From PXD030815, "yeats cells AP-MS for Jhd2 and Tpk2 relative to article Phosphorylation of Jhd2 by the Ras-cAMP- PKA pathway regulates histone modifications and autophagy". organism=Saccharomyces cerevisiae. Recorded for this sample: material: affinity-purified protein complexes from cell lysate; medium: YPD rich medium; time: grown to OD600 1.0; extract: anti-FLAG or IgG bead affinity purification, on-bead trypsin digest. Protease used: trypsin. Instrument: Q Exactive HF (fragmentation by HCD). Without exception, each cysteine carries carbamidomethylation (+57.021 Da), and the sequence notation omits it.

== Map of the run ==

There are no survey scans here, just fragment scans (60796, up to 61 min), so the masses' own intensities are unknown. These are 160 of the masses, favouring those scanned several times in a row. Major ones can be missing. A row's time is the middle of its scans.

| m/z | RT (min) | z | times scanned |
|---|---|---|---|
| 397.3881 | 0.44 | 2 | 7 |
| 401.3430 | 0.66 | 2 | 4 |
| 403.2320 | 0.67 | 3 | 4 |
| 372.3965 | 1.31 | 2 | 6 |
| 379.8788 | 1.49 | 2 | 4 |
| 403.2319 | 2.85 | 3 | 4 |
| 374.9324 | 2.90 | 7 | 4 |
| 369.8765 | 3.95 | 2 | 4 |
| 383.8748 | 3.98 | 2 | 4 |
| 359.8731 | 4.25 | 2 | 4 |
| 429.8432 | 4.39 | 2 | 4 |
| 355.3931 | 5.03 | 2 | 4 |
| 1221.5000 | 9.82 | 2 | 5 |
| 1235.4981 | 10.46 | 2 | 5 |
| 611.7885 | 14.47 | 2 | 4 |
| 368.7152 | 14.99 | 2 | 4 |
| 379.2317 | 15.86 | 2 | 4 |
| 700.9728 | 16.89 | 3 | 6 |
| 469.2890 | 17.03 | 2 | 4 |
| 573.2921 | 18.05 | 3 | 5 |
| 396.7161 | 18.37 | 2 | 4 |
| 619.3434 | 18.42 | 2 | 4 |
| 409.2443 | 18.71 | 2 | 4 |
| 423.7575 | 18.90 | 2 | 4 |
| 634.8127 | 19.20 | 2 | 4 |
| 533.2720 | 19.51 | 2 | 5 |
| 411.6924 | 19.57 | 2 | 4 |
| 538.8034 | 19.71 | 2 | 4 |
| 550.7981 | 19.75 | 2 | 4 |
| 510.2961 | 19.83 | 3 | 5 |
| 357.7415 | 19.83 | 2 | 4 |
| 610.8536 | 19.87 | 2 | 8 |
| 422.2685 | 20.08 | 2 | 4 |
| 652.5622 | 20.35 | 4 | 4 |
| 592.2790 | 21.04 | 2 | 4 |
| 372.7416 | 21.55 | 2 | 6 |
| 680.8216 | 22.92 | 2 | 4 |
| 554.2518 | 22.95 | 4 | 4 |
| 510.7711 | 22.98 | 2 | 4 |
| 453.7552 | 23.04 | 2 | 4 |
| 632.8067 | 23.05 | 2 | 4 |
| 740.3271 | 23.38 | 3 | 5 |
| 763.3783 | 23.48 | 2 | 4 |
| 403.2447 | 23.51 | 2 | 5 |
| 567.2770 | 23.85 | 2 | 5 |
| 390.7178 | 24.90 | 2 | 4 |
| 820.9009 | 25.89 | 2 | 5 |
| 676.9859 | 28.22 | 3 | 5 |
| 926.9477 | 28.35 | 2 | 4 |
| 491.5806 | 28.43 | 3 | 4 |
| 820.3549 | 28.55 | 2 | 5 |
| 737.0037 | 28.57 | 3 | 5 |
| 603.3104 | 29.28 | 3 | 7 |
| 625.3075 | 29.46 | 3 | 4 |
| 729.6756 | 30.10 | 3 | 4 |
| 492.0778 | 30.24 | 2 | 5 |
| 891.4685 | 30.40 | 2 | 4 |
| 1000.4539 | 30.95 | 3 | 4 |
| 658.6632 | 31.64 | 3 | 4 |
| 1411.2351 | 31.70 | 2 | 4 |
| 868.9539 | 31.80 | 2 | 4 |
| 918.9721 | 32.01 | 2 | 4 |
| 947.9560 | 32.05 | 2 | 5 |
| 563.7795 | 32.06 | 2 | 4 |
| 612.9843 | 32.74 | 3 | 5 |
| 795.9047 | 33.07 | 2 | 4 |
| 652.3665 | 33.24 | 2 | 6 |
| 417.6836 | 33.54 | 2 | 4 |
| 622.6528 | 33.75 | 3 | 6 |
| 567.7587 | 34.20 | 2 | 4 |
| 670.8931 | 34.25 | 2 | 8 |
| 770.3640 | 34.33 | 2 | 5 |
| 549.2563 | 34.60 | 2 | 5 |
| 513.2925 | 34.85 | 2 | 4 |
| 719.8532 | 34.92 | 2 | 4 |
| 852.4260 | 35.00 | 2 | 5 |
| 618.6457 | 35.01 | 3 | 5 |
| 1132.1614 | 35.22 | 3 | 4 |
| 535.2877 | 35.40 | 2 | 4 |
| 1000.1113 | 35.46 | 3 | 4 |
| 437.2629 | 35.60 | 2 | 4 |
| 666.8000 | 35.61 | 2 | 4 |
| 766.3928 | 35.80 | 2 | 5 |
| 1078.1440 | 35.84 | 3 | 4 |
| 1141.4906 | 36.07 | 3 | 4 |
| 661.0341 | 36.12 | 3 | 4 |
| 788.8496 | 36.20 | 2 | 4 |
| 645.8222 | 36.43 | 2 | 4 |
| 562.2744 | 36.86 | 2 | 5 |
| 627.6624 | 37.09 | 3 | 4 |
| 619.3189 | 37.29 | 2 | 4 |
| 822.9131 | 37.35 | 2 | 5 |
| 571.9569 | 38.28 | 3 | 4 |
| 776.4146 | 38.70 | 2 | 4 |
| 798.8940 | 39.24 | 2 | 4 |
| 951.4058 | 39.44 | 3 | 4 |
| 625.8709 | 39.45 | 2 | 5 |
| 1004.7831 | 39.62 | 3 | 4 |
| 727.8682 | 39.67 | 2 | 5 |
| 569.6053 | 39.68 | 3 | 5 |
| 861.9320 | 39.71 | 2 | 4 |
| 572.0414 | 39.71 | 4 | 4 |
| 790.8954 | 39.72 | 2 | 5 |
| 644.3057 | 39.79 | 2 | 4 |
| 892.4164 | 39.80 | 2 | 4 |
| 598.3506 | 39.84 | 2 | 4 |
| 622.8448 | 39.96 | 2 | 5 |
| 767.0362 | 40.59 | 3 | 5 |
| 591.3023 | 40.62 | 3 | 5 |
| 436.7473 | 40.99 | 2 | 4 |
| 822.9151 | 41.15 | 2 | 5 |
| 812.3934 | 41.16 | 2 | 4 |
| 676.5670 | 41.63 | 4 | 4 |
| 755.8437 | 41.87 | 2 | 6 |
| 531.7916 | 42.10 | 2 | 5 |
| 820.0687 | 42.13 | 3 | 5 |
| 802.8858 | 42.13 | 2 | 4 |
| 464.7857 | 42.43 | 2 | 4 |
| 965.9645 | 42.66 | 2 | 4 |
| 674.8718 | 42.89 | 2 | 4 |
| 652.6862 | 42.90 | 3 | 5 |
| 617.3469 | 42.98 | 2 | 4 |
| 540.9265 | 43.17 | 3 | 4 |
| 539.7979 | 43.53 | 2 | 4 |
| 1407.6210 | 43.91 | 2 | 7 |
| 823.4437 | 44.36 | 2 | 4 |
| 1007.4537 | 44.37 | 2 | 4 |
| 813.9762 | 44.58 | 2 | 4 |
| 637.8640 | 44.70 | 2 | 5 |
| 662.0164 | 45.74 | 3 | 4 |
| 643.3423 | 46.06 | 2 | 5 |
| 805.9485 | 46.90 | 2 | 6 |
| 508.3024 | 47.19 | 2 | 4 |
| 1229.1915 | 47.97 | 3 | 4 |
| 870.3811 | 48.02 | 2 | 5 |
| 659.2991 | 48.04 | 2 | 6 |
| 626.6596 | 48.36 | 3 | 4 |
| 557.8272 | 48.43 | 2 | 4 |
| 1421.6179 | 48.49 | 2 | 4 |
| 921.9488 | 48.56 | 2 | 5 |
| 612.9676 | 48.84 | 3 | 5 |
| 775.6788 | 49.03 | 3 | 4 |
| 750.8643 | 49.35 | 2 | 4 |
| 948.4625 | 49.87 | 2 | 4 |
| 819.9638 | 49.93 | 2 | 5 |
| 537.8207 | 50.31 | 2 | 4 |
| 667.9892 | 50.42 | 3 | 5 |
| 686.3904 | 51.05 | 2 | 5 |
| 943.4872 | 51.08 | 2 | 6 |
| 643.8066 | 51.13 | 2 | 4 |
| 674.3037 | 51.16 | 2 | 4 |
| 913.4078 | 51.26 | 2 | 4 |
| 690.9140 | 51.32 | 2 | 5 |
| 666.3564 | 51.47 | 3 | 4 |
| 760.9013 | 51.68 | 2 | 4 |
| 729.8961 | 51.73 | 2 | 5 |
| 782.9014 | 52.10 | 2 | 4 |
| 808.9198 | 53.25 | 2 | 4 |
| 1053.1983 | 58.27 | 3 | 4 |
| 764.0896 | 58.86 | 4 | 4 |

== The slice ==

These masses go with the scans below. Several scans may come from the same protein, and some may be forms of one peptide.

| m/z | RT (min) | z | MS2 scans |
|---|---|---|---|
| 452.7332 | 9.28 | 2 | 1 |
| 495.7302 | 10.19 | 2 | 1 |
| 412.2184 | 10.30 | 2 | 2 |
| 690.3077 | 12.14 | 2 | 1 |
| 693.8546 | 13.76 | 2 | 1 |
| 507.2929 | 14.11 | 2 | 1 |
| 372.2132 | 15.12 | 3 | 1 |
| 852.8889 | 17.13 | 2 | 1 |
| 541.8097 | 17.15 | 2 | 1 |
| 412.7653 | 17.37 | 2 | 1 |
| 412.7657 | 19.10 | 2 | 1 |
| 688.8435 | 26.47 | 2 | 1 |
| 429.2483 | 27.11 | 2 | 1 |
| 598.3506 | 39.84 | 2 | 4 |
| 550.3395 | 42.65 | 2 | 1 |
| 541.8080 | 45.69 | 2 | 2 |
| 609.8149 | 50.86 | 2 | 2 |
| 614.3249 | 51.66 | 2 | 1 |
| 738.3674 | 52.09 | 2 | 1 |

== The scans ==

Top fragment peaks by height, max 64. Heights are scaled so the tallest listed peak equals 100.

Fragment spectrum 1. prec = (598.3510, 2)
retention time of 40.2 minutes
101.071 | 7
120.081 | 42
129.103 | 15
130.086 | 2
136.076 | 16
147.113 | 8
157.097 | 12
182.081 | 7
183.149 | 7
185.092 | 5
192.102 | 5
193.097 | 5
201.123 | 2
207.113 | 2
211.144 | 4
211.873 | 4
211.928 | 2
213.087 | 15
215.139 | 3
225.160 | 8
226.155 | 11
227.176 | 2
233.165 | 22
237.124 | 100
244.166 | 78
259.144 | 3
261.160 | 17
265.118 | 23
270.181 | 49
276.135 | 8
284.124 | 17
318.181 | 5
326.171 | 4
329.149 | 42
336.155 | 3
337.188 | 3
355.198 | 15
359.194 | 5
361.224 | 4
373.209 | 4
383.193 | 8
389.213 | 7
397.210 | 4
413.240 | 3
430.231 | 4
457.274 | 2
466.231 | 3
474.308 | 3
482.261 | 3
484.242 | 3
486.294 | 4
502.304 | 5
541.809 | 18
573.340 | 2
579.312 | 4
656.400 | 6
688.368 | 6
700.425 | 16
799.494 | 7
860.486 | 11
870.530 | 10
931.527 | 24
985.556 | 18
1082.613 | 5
Proposed peptide: LPDAVTIIEPK
Assignment confidence: secure, 99%
Next best: none
Fragment annotation: 129.10 [y1-H2O], 130.09 [y1-NH3], 147.11 [y1], 183.15 [a2], 211.14 [b2], 226.16 [y2-H2O], 244.17 [y2], 284.12 [internal PDA], 326.17 [b3], 355.20 [y3-H2O], 373.21 [y3], 383.19 [internal PDAV], 397.21 [b4], 484.24 [internal PDAVT], 486.29 [y4], 541.81 [y10++], 579.31 [b6-H2O], 700.43 [y6], 799.49 [y7], 870.53 [y8], 985.56 [y9], 1082.61 [y10]

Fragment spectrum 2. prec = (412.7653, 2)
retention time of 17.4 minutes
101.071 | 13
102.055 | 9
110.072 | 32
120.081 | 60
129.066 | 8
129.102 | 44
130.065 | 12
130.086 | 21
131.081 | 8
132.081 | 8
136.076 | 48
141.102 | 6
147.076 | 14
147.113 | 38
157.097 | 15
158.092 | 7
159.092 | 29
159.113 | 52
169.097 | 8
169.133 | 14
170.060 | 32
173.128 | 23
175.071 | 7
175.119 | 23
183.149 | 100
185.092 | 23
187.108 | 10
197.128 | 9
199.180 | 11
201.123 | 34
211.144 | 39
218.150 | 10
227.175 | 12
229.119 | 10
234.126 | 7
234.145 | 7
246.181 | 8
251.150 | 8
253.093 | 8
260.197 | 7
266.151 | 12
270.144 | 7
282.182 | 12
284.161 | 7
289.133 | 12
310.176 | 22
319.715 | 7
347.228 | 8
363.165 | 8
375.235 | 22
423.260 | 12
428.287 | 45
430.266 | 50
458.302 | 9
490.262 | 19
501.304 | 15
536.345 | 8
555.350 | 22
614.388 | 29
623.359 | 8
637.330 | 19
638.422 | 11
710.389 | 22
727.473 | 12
Proposed peptide: PILAPSVK
Assignment confidence: secure, 98%
Next best: none
Fragment annotation: 129.10 [y1-H2O], 130.09 [y1-NH3], 147.11 [y1], 183.15 [a2], 211.14 [b2], 246.18 [y2], 266.15 [internal PSV-H2O], 282.18 [internal LAP], 284.16 [internal PSV], 430.27 [y4], 501.30 [y5], 614.39 [y6], 727.47 [y7]

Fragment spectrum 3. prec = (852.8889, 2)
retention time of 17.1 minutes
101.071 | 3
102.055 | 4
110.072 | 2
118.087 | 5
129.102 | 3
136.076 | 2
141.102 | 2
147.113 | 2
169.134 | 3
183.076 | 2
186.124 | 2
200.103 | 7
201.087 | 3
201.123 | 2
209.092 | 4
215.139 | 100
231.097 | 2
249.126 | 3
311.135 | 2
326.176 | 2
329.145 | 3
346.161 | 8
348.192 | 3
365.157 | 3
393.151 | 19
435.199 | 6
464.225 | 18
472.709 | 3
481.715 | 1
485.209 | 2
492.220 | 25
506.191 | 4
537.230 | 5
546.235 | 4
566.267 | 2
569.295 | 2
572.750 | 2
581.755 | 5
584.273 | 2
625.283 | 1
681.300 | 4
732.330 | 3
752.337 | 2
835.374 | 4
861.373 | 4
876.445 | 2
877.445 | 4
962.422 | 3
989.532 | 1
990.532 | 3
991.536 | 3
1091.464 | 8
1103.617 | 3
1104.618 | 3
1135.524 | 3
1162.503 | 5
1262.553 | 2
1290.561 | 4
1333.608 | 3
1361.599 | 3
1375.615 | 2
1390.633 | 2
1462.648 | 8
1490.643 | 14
Proposed peptide: DYRPAEETEAQAEPV
Assignment confidence: secure, 99%
Next best: none
Fragment annotation: 101.07 [imm(Q)], 102.06 [imm(E)], 118.09 [y1], 136.08 [imm(Y)], 183.08 [internal AE-H2O], 200.10 [internal AQ], 201.09 [internal AE], 215.14 [y2], 231.10 [internal ET], 311.14 [internal EAQ-H2O], 329.15 [internal EAQ], 435.20 [b3], 472.71 [b8-H2O++], 481.72 [b8++], 537.23 [b9-H2O++], 546.24 [b9++], 572.75 [b10-H2O++], 581.76 [b10++], 681.30 [b12++], 732.33 [b6], 861.37 [b7], 962.42 [b8], 1091.46 [b9], 1162.50 [b10], 1290.56 [b11], 1333.61 [a12], 1361.60 [b12], 1462.65 [a13], 1490.64 [b13]

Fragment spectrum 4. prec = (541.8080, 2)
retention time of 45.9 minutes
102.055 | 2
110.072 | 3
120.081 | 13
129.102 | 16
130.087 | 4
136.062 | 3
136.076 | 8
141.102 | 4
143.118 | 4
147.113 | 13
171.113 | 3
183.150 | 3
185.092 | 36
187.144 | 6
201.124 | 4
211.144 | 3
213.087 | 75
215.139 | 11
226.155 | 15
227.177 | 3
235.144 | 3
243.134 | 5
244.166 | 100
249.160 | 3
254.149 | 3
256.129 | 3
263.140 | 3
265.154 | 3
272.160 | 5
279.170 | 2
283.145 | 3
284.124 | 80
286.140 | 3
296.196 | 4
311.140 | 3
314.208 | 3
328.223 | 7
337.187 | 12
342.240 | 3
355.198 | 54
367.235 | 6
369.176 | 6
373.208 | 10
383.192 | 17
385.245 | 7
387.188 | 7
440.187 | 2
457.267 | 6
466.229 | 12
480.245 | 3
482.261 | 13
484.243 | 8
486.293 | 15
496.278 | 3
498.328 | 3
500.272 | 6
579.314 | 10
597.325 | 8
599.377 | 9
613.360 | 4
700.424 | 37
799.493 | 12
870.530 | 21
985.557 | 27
Compared with scan 1, this peptide measures about 113.09 Da lighter. The peaks in common include scan 1's y1, y2, y3, y4, y6, y7, y8 and y9. Moved by the same mass: that scan's b3 to 213.09 (b2 here), b4 to 284.12 (b3 here).
Proposed peptide: PDAVTIIEPK
Assignment confidence: secure, 99%
Next best: none
Fragment annotation: 102.06 [imm(E)], 129.10 [y1-H2O], 130.09 [y1-NH3], 143.12 [internal AV-CO], 147.11 [y1], 171.11 [internal AV], 185.09 [a2], 187.14 [internal TI-CO], 201.12 [internal VT], 213.09 [b2], 215.14 [internal TI], 226.16 [y2-H2O], 227.18 [internal II], 243.13 [internal IE], 244.17 [y2], 254.15 [internal AVT-H2O], 256.13 [a3], 272.16 [internal AVT], 284.12 [b3], 286.14 [internal DAV], 296.20 [internal VTI-H2O], 314.21 [internal VTI], 328.22 [internal TII], 355.20 [y3-H2O], 373.21 [y3], 383.19 [b4], 385.25 [internal AVTI], 387.19 [internal DAVT], 457.27 [internal TIIE], 466.23 [b5-H2O], 484.24 [b5], 486.29 [y4], 579.31 [b6-H2O], 597.33 [b6], 599.38 [y5], 700.42 [y6], 799.49 [y7], 870.53 [y8], 985.56 [y9]

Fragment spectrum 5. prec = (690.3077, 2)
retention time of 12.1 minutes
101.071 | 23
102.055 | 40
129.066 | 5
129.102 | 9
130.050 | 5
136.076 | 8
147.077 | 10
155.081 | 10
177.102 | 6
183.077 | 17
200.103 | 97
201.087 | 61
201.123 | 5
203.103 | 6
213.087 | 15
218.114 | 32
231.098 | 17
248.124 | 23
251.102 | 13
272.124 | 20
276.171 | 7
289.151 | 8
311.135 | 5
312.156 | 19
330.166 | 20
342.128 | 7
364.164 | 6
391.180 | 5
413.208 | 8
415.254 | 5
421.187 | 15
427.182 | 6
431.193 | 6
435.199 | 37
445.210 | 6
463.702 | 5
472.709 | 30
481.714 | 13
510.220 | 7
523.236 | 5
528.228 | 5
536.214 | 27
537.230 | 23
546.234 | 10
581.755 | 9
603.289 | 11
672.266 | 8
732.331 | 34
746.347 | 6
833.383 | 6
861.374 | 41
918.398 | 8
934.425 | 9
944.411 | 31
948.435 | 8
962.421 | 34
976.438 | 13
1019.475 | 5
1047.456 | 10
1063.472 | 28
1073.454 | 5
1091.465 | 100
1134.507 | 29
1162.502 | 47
Compared with scan 3, the neutral mass is about 325.16 Da lighter. Recurring here: scan 3's b6, b7, b8, b8++, b9, b9++, b10 and b10++.
Proposed peptide: DYRPAEETEAQA
Assignment confidence: secure, 99%
Next best: none
Fragment annotation: 101.07 [imm(Q)], 102.06 [imm(E)], 136.08 [imm(Y)], 200.10 [y2-H2O], 201.09 [y2-NH3], 203.10 [internal ET-CO], 213.09 [internal ET-H2O], 218.11 [y2], 231.10 [internal ET], 251.10 [a2], 272.12 [y3-NH3], 289.15 [y3], 427.18 [internal PAEE], 431.19 [b7++], 435.20 [b3], 472.71 [b8-H2O++], 481.71 [b8++], 528.23 [internal PAEET], 537.23 [b9-H2O++], 546.23 [b9++], 581.76 [b10++], 603.29 [b5], 732.33 [b6], 833.38 [a7], 861.37 [b7], 934.43 [a8], 944.41 [b8-H2O], 962.42 [b8], 1063.47 [a9], 1073.45 [b9-H2O], 1091.47 [b9], 1134.51 [a10], 1162.50 [b10]

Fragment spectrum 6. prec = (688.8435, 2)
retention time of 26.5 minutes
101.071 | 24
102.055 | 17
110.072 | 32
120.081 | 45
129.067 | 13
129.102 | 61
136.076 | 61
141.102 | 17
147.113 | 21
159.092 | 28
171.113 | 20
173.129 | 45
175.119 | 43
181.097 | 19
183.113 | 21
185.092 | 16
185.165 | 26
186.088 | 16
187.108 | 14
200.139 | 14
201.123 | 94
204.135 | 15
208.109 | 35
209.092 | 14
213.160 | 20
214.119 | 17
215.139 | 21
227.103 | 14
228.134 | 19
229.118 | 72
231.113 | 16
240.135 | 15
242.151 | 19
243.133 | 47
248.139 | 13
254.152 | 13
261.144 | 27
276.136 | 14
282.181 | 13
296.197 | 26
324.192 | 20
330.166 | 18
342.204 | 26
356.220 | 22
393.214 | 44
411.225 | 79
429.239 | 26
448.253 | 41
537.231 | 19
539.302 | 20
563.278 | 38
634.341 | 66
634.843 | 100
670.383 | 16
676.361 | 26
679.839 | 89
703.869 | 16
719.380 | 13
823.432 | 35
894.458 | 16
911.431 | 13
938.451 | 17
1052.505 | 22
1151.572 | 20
Proposed peptide: QPVNDFIDTATR
Assignment confidence: secure, 99%
Next best: none
Fragment annotation: 101.07 [a1], 120.08 [imm(F)], 175.12 [y1], 208.11 [b2-H2O], 209.09 [b2-NH3], 330.17 [internal IDT], 448.25 [y4], 537.23 [b5-NH3], 563.28 [y5], 676.36 [y6], 679.84 [precursor-H2O++], 823.43 [y7], 911.43 [b8-H2O], 938.45 [y8], 1052.51 [y9], 1151.57 [y10]

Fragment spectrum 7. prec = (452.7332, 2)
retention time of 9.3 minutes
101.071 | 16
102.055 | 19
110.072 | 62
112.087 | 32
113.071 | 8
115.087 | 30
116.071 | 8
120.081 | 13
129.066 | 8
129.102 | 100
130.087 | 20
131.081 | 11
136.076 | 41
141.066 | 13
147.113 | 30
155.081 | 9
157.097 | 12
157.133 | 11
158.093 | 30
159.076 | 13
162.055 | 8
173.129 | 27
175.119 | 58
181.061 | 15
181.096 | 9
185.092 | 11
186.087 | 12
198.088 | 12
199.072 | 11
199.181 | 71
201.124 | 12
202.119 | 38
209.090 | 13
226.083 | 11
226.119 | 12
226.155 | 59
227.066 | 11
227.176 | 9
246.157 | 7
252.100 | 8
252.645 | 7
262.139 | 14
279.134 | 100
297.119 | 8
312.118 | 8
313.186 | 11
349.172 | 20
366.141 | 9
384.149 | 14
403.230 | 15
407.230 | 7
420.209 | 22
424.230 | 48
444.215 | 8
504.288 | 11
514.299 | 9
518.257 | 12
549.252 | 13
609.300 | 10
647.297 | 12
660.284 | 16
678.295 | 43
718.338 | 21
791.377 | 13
Proposed peptide: LIEEASDK
Assignment confidence: secure, 99%
Next best: none
Fragment annotation: 102.06 [imm(E)], 129.10 [y1-H2O], 130.09 [y1-NH3], 147.11 [y1], 199.18 [a2], 227.18 [b2], 262.14 [y2], 349.17 [y3], 420.21 [y4], 549.25 [y5], 660.28 [y6-H2O], 678.30 [y6], 791.38 [y7]

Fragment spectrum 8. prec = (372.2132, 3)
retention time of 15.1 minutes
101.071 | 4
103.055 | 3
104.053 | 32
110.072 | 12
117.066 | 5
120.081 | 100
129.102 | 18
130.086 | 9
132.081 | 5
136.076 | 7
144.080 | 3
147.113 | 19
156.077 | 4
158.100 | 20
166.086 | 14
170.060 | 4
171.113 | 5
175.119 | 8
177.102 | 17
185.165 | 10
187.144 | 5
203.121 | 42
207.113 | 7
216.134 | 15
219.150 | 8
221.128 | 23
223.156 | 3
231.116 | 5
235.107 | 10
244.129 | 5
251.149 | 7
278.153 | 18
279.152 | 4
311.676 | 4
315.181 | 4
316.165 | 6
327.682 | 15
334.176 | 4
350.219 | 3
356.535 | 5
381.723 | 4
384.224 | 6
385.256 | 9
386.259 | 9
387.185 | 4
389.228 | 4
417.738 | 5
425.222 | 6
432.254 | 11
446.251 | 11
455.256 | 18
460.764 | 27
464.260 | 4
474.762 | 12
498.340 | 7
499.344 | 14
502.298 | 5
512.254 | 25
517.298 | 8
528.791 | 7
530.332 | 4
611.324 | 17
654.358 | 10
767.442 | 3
Proposed peptide: TFVIHIQEK
Assignment confidence: secure, 99%
Next best: none
Fragment annotation: 101.07 [imm(Q)], 110.07 [imm(H)], 120.08 [imm(F)], 129.10 [y1-H2O], 130.09 [y1-NH3], 147.11 [y1], 221.13 [a2], 231.12 [b2-H2O], 327.68 [y5++], 350.22 [internal VIH], 384.22 [y6++], 387.19 [y3-NH3], 517.30 [y4], 654.36 [y5], 767.44 [y6]

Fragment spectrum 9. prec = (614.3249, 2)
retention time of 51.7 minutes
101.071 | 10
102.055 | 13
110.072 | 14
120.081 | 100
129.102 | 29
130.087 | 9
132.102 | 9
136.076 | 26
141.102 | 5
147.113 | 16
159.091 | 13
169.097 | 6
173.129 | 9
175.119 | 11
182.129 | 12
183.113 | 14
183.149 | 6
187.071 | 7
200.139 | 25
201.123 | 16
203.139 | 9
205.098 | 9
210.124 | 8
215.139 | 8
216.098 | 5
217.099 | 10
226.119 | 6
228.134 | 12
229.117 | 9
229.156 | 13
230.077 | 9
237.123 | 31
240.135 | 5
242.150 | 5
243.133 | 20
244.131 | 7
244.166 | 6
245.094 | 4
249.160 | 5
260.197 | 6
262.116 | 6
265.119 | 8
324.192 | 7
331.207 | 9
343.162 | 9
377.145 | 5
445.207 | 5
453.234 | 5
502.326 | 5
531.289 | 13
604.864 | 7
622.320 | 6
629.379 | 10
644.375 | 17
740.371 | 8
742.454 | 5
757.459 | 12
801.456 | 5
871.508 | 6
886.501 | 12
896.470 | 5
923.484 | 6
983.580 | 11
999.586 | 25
Proposed peptide: EGVHGFLVGEAL
Assignment confidence: uncertain, 45%
Next best: TVRSSSSFVEK with an M+1 precursor (outside chance, 10%); anything else (uncertain, 45%)
The evidence is split between these peptides.
Fragment annotation (best match): 102.06 [a1], 110.07 [imm(H)], 120.08 [imm(F)], 132.10 [y1], 187.07 [b2], 203.14 [y2], 740.37 [b7], 896.47 [b9]

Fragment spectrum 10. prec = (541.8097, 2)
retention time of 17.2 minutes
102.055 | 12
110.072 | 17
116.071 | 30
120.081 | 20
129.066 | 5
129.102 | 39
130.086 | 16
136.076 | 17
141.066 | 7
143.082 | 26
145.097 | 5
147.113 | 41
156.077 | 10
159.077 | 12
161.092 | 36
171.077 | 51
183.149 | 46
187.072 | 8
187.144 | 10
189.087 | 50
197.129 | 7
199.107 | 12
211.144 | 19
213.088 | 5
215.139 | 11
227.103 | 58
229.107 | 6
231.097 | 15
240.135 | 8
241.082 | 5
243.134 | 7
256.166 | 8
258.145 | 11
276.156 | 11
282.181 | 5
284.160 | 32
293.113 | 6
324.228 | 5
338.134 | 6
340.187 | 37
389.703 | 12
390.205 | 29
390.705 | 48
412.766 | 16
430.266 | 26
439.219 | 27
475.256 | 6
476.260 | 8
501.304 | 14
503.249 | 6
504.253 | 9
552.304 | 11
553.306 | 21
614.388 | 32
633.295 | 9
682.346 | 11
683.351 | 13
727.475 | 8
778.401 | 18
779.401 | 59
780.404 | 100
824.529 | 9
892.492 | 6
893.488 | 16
Relative to scan 2, the neutral mass is about 258.09 Da heavier. Shared peaks include scan 2's y1, y4, y5, y6 and y7.
Proposed peptide: EEPILAPSVK
Assignment confidence: secure, 99%
Next best: none
Fragment annotation: 102.06 [a1], 129.10 [y1-H2O], 130.09 [y1-NH3], 147.11 [y1], 231.10 [a2], 241.08 [b2-H2O], 338.13 [b3-H2O], 412.77 [y8++], 430.27 [y4], 501.30 [y5], 614.39 [y6], 727.48 [y7], 824.53 [y8]

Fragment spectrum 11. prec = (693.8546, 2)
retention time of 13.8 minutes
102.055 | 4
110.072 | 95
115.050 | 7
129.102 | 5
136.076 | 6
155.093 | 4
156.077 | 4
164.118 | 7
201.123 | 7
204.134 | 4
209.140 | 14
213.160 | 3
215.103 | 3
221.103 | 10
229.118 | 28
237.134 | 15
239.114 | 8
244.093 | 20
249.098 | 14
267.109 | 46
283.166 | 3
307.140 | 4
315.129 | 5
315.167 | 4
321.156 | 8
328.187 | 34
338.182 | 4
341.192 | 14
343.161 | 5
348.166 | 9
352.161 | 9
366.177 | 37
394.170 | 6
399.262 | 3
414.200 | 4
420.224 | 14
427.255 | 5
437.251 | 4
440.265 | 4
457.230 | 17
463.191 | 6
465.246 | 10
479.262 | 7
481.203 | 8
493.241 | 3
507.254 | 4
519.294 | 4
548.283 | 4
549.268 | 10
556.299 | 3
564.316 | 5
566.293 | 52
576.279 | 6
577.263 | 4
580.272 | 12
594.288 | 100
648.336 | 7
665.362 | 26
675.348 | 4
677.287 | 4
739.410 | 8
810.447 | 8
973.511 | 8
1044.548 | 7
Proposed peptide: GGEVAYAGEIVHGK
Assignment confidence: secure, 99%
Next best: none
Fragment annotation: 102.06 [imm(E)], 110.07 [imm(H)], 115.05 [b2], 129.10 [y1-H2O], 136.08 [imm(Y)], 204.13 [y2], 244.09 [b3], 315.17 [a4], 341.19 [y3], 343.16 [b4], 414.20 [b5], 440.27 [y4], 479.26 [internal EIVH], 549.27 [a6], 577.26 [b6], 665.36 [y6-NH3], 739.41 [y7], 810.45 [y8], 973.51 [y9], 1044.55 [y10]

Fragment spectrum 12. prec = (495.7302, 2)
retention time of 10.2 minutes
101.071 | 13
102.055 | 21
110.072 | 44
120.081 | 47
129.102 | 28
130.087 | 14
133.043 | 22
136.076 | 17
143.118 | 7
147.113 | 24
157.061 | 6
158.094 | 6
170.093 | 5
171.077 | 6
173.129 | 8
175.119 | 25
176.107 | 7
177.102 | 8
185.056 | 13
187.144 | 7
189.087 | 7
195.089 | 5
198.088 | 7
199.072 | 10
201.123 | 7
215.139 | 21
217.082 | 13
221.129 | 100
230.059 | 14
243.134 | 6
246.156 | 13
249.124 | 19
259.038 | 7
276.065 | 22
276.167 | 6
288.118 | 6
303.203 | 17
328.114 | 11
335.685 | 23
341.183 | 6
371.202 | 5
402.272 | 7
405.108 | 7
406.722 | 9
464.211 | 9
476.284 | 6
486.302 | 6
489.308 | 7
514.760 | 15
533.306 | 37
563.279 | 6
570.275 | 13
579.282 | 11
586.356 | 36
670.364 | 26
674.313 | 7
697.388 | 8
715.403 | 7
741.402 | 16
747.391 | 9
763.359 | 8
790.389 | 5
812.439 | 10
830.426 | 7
Proposed peptide: CDEPSVGVK
Assignment confidence: secure, 99%
Next best: none
Fragment annotation: 102.06 [imm(E)], 129.10 [y1-H2O], 130.09 [y1-NH3], 133.04 [a1], 147.11 [y1], 276.07 [b2], 303.20 [y3], 402.27 [y4], 405.11 [b3], 489.31 [y5], 586.36 [y6], 697.39 [y7-H2O], 715.40 [y7], 830.43 [y8]

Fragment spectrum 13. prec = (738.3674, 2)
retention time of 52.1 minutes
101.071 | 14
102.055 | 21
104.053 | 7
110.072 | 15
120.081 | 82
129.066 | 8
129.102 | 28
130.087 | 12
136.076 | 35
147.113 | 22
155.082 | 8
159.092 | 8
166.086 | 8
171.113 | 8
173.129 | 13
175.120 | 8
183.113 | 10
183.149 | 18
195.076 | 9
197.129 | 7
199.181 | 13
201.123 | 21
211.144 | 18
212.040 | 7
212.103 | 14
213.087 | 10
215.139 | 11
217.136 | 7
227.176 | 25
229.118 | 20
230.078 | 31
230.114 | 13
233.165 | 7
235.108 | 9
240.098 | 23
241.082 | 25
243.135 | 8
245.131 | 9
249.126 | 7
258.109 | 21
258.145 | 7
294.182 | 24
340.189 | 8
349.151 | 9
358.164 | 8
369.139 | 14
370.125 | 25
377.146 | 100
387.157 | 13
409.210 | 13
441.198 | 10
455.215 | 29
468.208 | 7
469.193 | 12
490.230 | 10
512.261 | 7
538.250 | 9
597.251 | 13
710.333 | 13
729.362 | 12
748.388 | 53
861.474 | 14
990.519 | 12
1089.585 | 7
Proposed peptide: QEEVELPLEDFK
Assignment confidence: secure, 99%
Next best: none
Fragment annotation: 101.07 [a1], 102.06 [imm(E)], 120.08 [imm(F)], 129.10 [y1-H2O], 130.09 [y1-NH3], 147.11 [y1], 183.15 [internal LP-CO], 201.12 [internal EV-CO], 211.14 [internal LP], 215.14 [internal EL-CO], 229.12 [internal EV], 230.11 [a2], 240.10 [b2-H2O], 241.08 [b2-NH3], 243.14 [internal EL], 258.11 [b2], 294.18 [y2], 340.19 [internal ELP], 358.16 [internal EEV], 369.14 [b3-H2O], 370.13 [b3-NH3], 409.21 [y3], 455.22 [internal PLED], 468.21 [b4-H2O], 469.19 [b4-NH3], 538.25 [y4], 597.25 [b5-H2O], 710.33 [b6-H2O], 729.36 [precursor-H2O++], 748.39 [y6], 861.47 [y7], 990.52 [y8], 1089.59 [y9]

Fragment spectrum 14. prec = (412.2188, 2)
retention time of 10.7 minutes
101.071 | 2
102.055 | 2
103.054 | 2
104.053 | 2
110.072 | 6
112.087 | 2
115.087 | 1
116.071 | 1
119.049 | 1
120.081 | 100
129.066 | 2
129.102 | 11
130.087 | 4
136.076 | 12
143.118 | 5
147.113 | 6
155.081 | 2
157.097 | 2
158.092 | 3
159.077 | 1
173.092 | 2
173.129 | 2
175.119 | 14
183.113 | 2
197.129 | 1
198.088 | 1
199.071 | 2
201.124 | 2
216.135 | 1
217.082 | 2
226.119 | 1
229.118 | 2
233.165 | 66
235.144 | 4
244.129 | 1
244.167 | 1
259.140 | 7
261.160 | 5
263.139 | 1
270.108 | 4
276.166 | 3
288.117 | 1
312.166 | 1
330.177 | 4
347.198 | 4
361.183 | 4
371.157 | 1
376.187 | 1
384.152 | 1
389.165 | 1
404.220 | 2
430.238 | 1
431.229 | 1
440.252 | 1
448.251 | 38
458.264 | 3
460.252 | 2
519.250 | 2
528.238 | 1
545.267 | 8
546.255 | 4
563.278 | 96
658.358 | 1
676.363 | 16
Against scan 6, this peptide measures about 553.25 Da lighter. Shared peaks include that scan's y1, y4, y5 and y6.
Proposed peptide: FIDTATR
Assignment confidence: secure, 99%
Next best: none
Fragment annotation: 112.09 [imm(R-NH3)], 120.08 [imm(F)], 155.08 [internal TA-H2O], 158.09 [y1-NH3], 173.09 [internal TA], 175.12 [y1], 199.07 [internal DT-H2O], 201.12 [internal ID-CO], 217.08 [internal DT], 229.12 [internal ID], 233.17 [a2], 259.14 [y2-NH3], 261.16 [b2], 270.11 [internal DTA-H2O], 276.17 [y2], 288.12 [internal DTA], 330.18 [y3-NH3], 376.19 [b3], 389.17 [internal DTAT], 430.24 [y4-H2O], 431.23 [y4-NH3], 448.25 [y4], 545.27 [y5-H2O], 546.26 [y5-NH3], 563.28 [y5], 658.36 [y6-H2O], 676.36 [y6]

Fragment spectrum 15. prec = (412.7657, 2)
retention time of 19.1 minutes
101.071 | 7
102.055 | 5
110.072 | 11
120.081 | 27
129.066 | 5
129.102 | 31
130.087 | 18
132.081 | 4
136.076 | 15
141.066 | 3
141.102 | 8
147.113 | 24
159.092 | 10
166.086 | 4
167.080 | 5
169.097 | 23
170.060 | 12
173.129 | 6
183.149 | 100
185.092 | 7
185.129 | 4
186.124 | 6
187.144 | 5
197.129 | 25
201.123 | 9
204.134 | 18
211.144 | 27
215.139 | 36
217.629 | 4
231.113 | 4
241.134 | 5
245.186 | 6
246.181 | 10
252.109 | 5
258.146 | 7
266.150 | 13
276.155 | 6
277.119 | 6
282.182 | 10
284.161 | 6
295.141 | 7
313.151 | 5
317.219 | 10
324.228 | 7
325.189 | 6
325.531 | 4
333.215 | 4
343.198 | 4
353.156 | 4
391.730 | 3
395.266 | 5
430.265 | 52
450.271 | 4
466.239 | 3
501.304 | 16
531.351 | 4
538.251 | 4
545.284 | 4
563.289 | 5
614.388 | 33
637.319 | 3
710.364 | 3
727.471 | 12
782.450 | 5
The same precursor as scan 2, but 2 min later. Shared peaks include that scan's b2, y1, y2, y4, y5, y6 and y7.
Proposed peptide: PILAPSVK
Assignment confidence: secure, 99%
Next best: none
Fragment annotation: 129.10 [y1-H2O], 130.09 [y1-NH3], 141.10 [internal AP-CO], 147.11 [y1], 167.08 [internal PS-H2O], 169.10 [internal AP], 183.15 [a2], 185.09 [internal PS], 185.13 [internal LA], 211.14 [b2], 246.18 [y2], 266.15 [internal PSV-H2O], 282.18 [internal LAP], 284.16 [internal PSV], 324.23 [b3], 333.22 [y3], 395.27 [b4], 430.27 [y4], 501.30 [y5], 614.39 [y6], 727.47 [y7]

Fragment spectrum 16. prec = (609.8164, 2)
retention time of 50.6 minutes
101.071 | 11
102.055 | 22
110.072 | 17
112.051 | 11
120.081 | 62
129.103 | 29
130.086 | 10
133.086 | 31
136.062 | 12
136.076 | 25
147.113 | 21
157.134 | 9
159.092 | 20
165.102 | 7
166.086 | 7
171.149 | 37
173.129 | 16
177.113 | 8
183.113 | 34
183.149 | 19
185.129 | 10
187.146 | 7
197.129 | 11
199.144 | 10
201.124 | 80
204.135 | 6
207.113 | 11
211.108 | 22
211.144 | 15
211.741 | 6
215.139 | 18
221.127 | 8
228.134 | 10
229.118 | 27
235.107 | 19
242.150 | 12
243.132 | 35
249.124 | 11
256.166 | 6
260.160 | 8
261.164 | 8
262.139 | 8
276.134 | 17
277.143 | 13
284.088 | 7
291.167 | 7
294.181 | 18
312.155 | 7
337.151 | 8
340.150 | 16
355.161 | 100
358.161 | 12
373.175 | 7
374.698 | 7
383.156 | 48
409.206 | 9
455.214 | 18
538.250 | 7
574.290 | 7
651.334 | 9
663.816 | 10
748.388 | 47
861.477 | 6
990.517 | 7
Compared with scan 13, the neutral mass is about 257.10 Da lighter. The peaks in common include that scan's y1, y2, y3, y4, y6, y7 and y8.
Proposed peptide: EVELPLEDFK
Assignment confidence: secure, 99%
Next best: none
Fragment annotation: 102.06 [a1], 120.08 [imm(F)], 129.10 [y1-H2O], 130.09 [y1-NH3], 147.11 [y1], 201.12 [a2], 211.11 [b2-H2O], 229.12 [b2], 294.18 [y2], 340.15 [b3-H2O], 358.16 [b3], 374.70 [y6++], 409.21 [y3], 455.21 [internal PLED], 538.25 [y4], 651.33 [y5], 748.39 [y6], 861.48 [y7], 990.52 [y8]

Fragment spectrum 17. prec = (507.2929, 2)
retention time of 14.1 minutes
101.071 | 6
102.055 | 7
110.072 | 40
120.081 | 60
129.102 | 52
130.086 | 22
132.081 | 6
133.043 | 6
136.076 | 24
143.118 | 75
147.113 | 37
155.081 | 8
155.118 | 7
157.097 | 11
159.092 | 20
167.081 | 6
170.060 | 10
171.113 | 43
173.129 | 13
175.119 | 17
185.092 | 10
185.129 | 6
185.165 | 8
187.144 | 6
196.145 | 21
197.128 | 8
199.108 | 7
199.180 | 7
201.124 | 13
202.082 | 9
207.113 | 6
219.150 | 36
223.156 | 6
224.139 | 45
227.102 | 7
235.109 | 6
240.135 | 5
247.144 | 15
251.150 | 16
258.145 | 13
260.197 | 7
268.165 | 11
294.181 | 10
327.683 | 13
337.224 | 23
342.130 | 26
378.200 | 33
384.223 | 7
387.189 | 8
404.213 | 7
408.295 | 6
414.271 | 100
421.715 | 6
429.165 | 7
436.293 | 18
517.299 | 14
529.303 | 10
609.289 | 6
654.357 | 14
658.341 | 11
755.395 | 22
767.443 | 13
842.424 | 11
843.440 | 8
Against scan 8, the neutral mass is about 101.05 Da lighter. Recurring here: that scan's y1, y4, y5, y5++, y6 and y6++.
Proposed peptide: FVIHIQEK
Assignment confidence: secure, 99%
Next best: none
Fragment annotation: 101.07 [imm(Q)], 102.06 [imm(E)], 110.07 [imm(H)], 120.08 [imm(F)], 129.10 [y1-H2O], 130.09 [y1-NH3], 147.11 [y1], 219.15 [a2], 247.14 [b2], 258.15 [y2-H2O], 327.68 [y5++], 384.22 [y6++], 387.19 [y3-NH3], 404.21 [y3], 517.30 [y4], 654.36 [y5], 767.44 [y6]

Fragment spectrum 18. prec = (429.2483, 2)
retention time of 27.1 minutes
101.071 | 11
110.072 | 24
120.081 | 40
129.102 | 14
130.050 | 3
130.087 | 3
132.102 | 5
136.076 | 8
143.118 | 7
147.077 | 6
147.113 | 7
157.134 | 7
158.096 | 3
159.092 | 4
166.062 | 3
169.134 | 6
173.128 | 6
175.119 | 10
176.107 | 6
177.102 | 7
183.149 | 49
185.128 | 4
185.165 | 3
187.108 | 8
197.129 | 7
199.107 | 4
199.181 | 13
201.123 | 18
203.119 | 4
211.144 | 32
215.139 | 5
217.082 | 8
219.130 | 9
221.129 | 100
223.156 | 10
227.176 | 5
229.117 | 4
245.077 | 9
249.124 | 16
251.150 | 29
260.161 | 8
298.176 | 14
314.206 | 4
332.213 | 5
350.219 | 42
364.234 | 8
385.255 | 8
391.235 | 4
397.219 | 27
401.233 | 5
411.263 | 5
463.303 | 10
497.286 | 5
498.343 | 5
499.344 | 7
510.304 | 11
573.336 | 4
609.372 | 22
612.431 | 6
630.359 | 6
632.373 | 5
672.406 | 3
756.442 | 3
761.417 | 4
Against scan 8, this peptide measures about 257.14 Da lighter. Shifted by that mass: that scan's y4 to 260.16 (y2 here), y5 to 397.22 (y3 here), y6 to 510.30 (y4 here).
Proposed peptide: TFVIHIQ
Assignment confidence: secure, 99%
Next best: none
Fragment annotation: 101.07 [imm(Q)], 110.07 [imm(H)], 120.08 [imm(F)], 130.05 [y1-NH3], 147.08 [y1], 221.13 [a2], 249.12 [b2], 260.16 [y2], 350.22 [internal VIH], 364.23 [internal IHI], 397.22 [y3], 463.30 [internal VIHI], 497.29 [internal FVIH], 510.30 [y4], 609.37 [y5], 756.44 [y6]

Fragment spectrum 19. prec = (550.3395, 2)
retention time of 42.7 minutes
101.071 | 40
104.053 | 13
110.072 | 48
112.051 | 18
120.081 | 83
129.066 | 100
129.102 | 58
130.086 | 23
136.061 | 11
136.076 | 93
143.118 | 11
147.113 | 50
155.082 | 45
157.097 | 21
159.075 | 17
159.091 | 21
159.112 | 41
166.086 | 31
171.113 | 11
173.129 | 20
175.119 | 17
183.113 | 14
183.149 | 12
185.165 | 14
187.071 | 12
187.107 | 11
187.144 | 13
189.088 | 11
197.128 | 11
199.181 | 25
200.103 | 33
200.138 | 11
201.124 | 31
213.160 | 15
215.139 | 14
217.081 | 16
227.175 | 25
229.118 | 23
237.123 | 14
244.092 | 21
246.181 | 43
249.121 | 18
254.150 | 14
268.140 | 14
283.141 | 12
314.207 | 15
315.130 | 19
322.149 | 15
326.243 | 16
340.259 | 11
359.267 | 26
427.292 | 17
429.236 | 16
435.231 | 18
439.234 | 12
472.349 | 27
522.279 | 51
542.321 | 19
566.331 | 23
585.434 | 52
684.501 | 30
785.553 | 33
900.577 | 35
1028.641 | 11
Proposed peptide: AGADTVLLIVK
Assignment confidence: secure, 99%
Next best: none
Fragment annotation: 101.07 [a2], 129.07 [b2], 129.10 [y1-H2O], 130.09 [y1-NH3], 147.11 [y1], 200.10 [b3], 244.09 [internal GAD], 246.18 [y2], 314.21 [internal TVL], 315.13 [b4], 326.24 [internal VLL], 340.26 [internal LLI], 359.27 [y3], 427.29 [internal TVLL], 429.24 [internal DTVL], 472.35 [y4], 585.43 [y5], 684.50 [y6], 785.55 [y7], 900.58 [y8], 1028.64 [y10]

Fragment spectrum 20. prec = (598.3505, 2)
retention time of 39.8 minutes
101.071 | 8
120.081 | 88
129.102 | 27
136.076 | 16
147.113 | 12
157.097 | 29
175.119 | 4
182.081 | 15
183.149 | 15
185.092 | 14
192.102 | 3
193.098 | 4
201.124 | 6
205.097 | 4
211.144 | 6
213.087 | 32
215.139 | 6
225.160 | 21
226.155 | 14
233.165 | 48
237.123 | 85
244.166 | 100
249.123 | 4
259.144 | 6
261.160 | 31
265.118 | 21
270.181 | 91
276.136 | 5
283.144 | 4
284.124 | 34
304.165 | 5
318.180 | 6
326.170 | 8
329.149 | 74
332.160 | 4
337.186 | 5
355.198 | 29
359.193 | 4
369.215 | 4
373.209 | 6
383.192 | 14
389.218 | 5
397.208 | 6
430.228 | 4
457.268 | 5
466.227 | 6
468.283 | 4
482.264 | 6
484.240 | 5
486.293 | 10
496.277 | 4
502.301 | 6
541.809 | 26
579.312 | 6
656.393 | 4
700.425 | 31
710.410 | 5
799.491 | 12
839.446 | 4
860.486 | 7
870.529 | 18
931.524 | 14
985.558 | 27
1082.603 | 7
Same precursor as scan 1 and at about the same time. Recurring here: scan 1's y3, y4, y6, y7, y8, y9, y10 and y10++.
Proposed peptide: LPDAVTIIEPK
Assignment confidence: secure, 99%
Next best: none
Fragment annotation: 129.10 [y1-H2O], 147.11 [y1], 183.15 [a2], 211.14 [b2], 226.16 [y2-H2O], 244.17 [y2], 284.12 [internal PDA], 326.17 [b3], 355.20 [y3-H2O], 369.22 [a4], 373.21 [y3], 383.19 [internal PDAV], 397.21 [b4], 457.27 [internal TIIE], 468.28 [y4-H2O], 484.24 [internal PDAVT], 486.29 [y4], 496.28 [b5], 541.81 [y10++], 579.31 [b6-H2O], 700.43 [y6], 710.41 [b7], 799.49 [y7], 870.53 [y8], 985.56 [y9], 1082.60 [y10]

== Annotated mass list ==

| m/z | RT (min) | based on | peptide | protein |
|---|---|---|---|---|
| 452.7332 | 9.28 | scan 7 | LIEEASDK | EBP2 |
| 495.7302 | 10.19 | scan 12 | CDEPSVGVK | RPB5 |
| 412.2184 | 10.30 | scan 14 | FIDTATR | RPS3 |
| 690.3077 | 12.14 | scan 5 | DYRPAEETEAQA | RPS3 |
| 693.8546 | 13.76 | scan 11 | GGEVAYAGEIVHGK | TRP3 |
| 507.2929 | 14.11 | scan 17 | FVIHIQEK | RPB5 |
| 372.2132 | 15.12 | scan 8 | TFVIHIQEK | RPB5 |
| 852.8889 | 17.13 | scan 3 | DYRPAEETEAQAEPV | RPS3 |
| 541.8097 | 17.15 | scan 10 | EEPILAPSVK | RPS3 |
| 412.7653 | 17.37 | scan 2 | PILAPSVK | RPS3 |
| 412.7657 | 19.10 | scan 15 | PILAPSVK | RPS3 |
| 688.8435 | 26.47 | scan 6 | QPVNDFIDTATR | RPS3 |
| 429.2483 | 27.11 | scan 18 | TFVIHIQ | RPB5 |
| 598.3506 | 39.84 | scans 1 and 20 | LPDAVTIIEPK | RPS3 |
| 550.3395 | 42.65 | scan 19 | AGADTVLLIVK | TRP3 |
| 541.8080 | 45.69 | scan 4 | PDAVTIIEPK | RPS3 |
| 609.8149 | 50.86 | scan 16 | EVELPLEDFK | RPB5 |
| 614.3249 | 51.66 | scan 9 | EGVHGFLVGEAL (only a guess) | TRP3, if the peptide is right |
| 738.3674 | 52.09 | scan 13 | QEEVELPLEDFK | RPB5 |

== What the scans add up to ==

- Scans 1, 2, 3, 4, 5, 6, 10, 14, 15 and 20: 8 peptides of Small ribosomal subunit protein uS3 (RPS3, P05750). These scans cover residues 162-173, 202-212 and 214-238 of its 240 residues.
- Scans 8, 12, 13, 16, 17 and 18: 6 peptides of DNA-directed RNA polymerases I, II, and III subunit RPABC1 (RPB5, P20434). These scans cover residues 32-43, 83-91 and 95-103 of its 215 residues.
- Scans 11 and 19: 2 peptides of Multifunctional tryptophan biosynthesis protein (TRP3, P00937). These scans cover residues 103-116 and 358-368 of its 484 residues. Scan 9 may belong here too.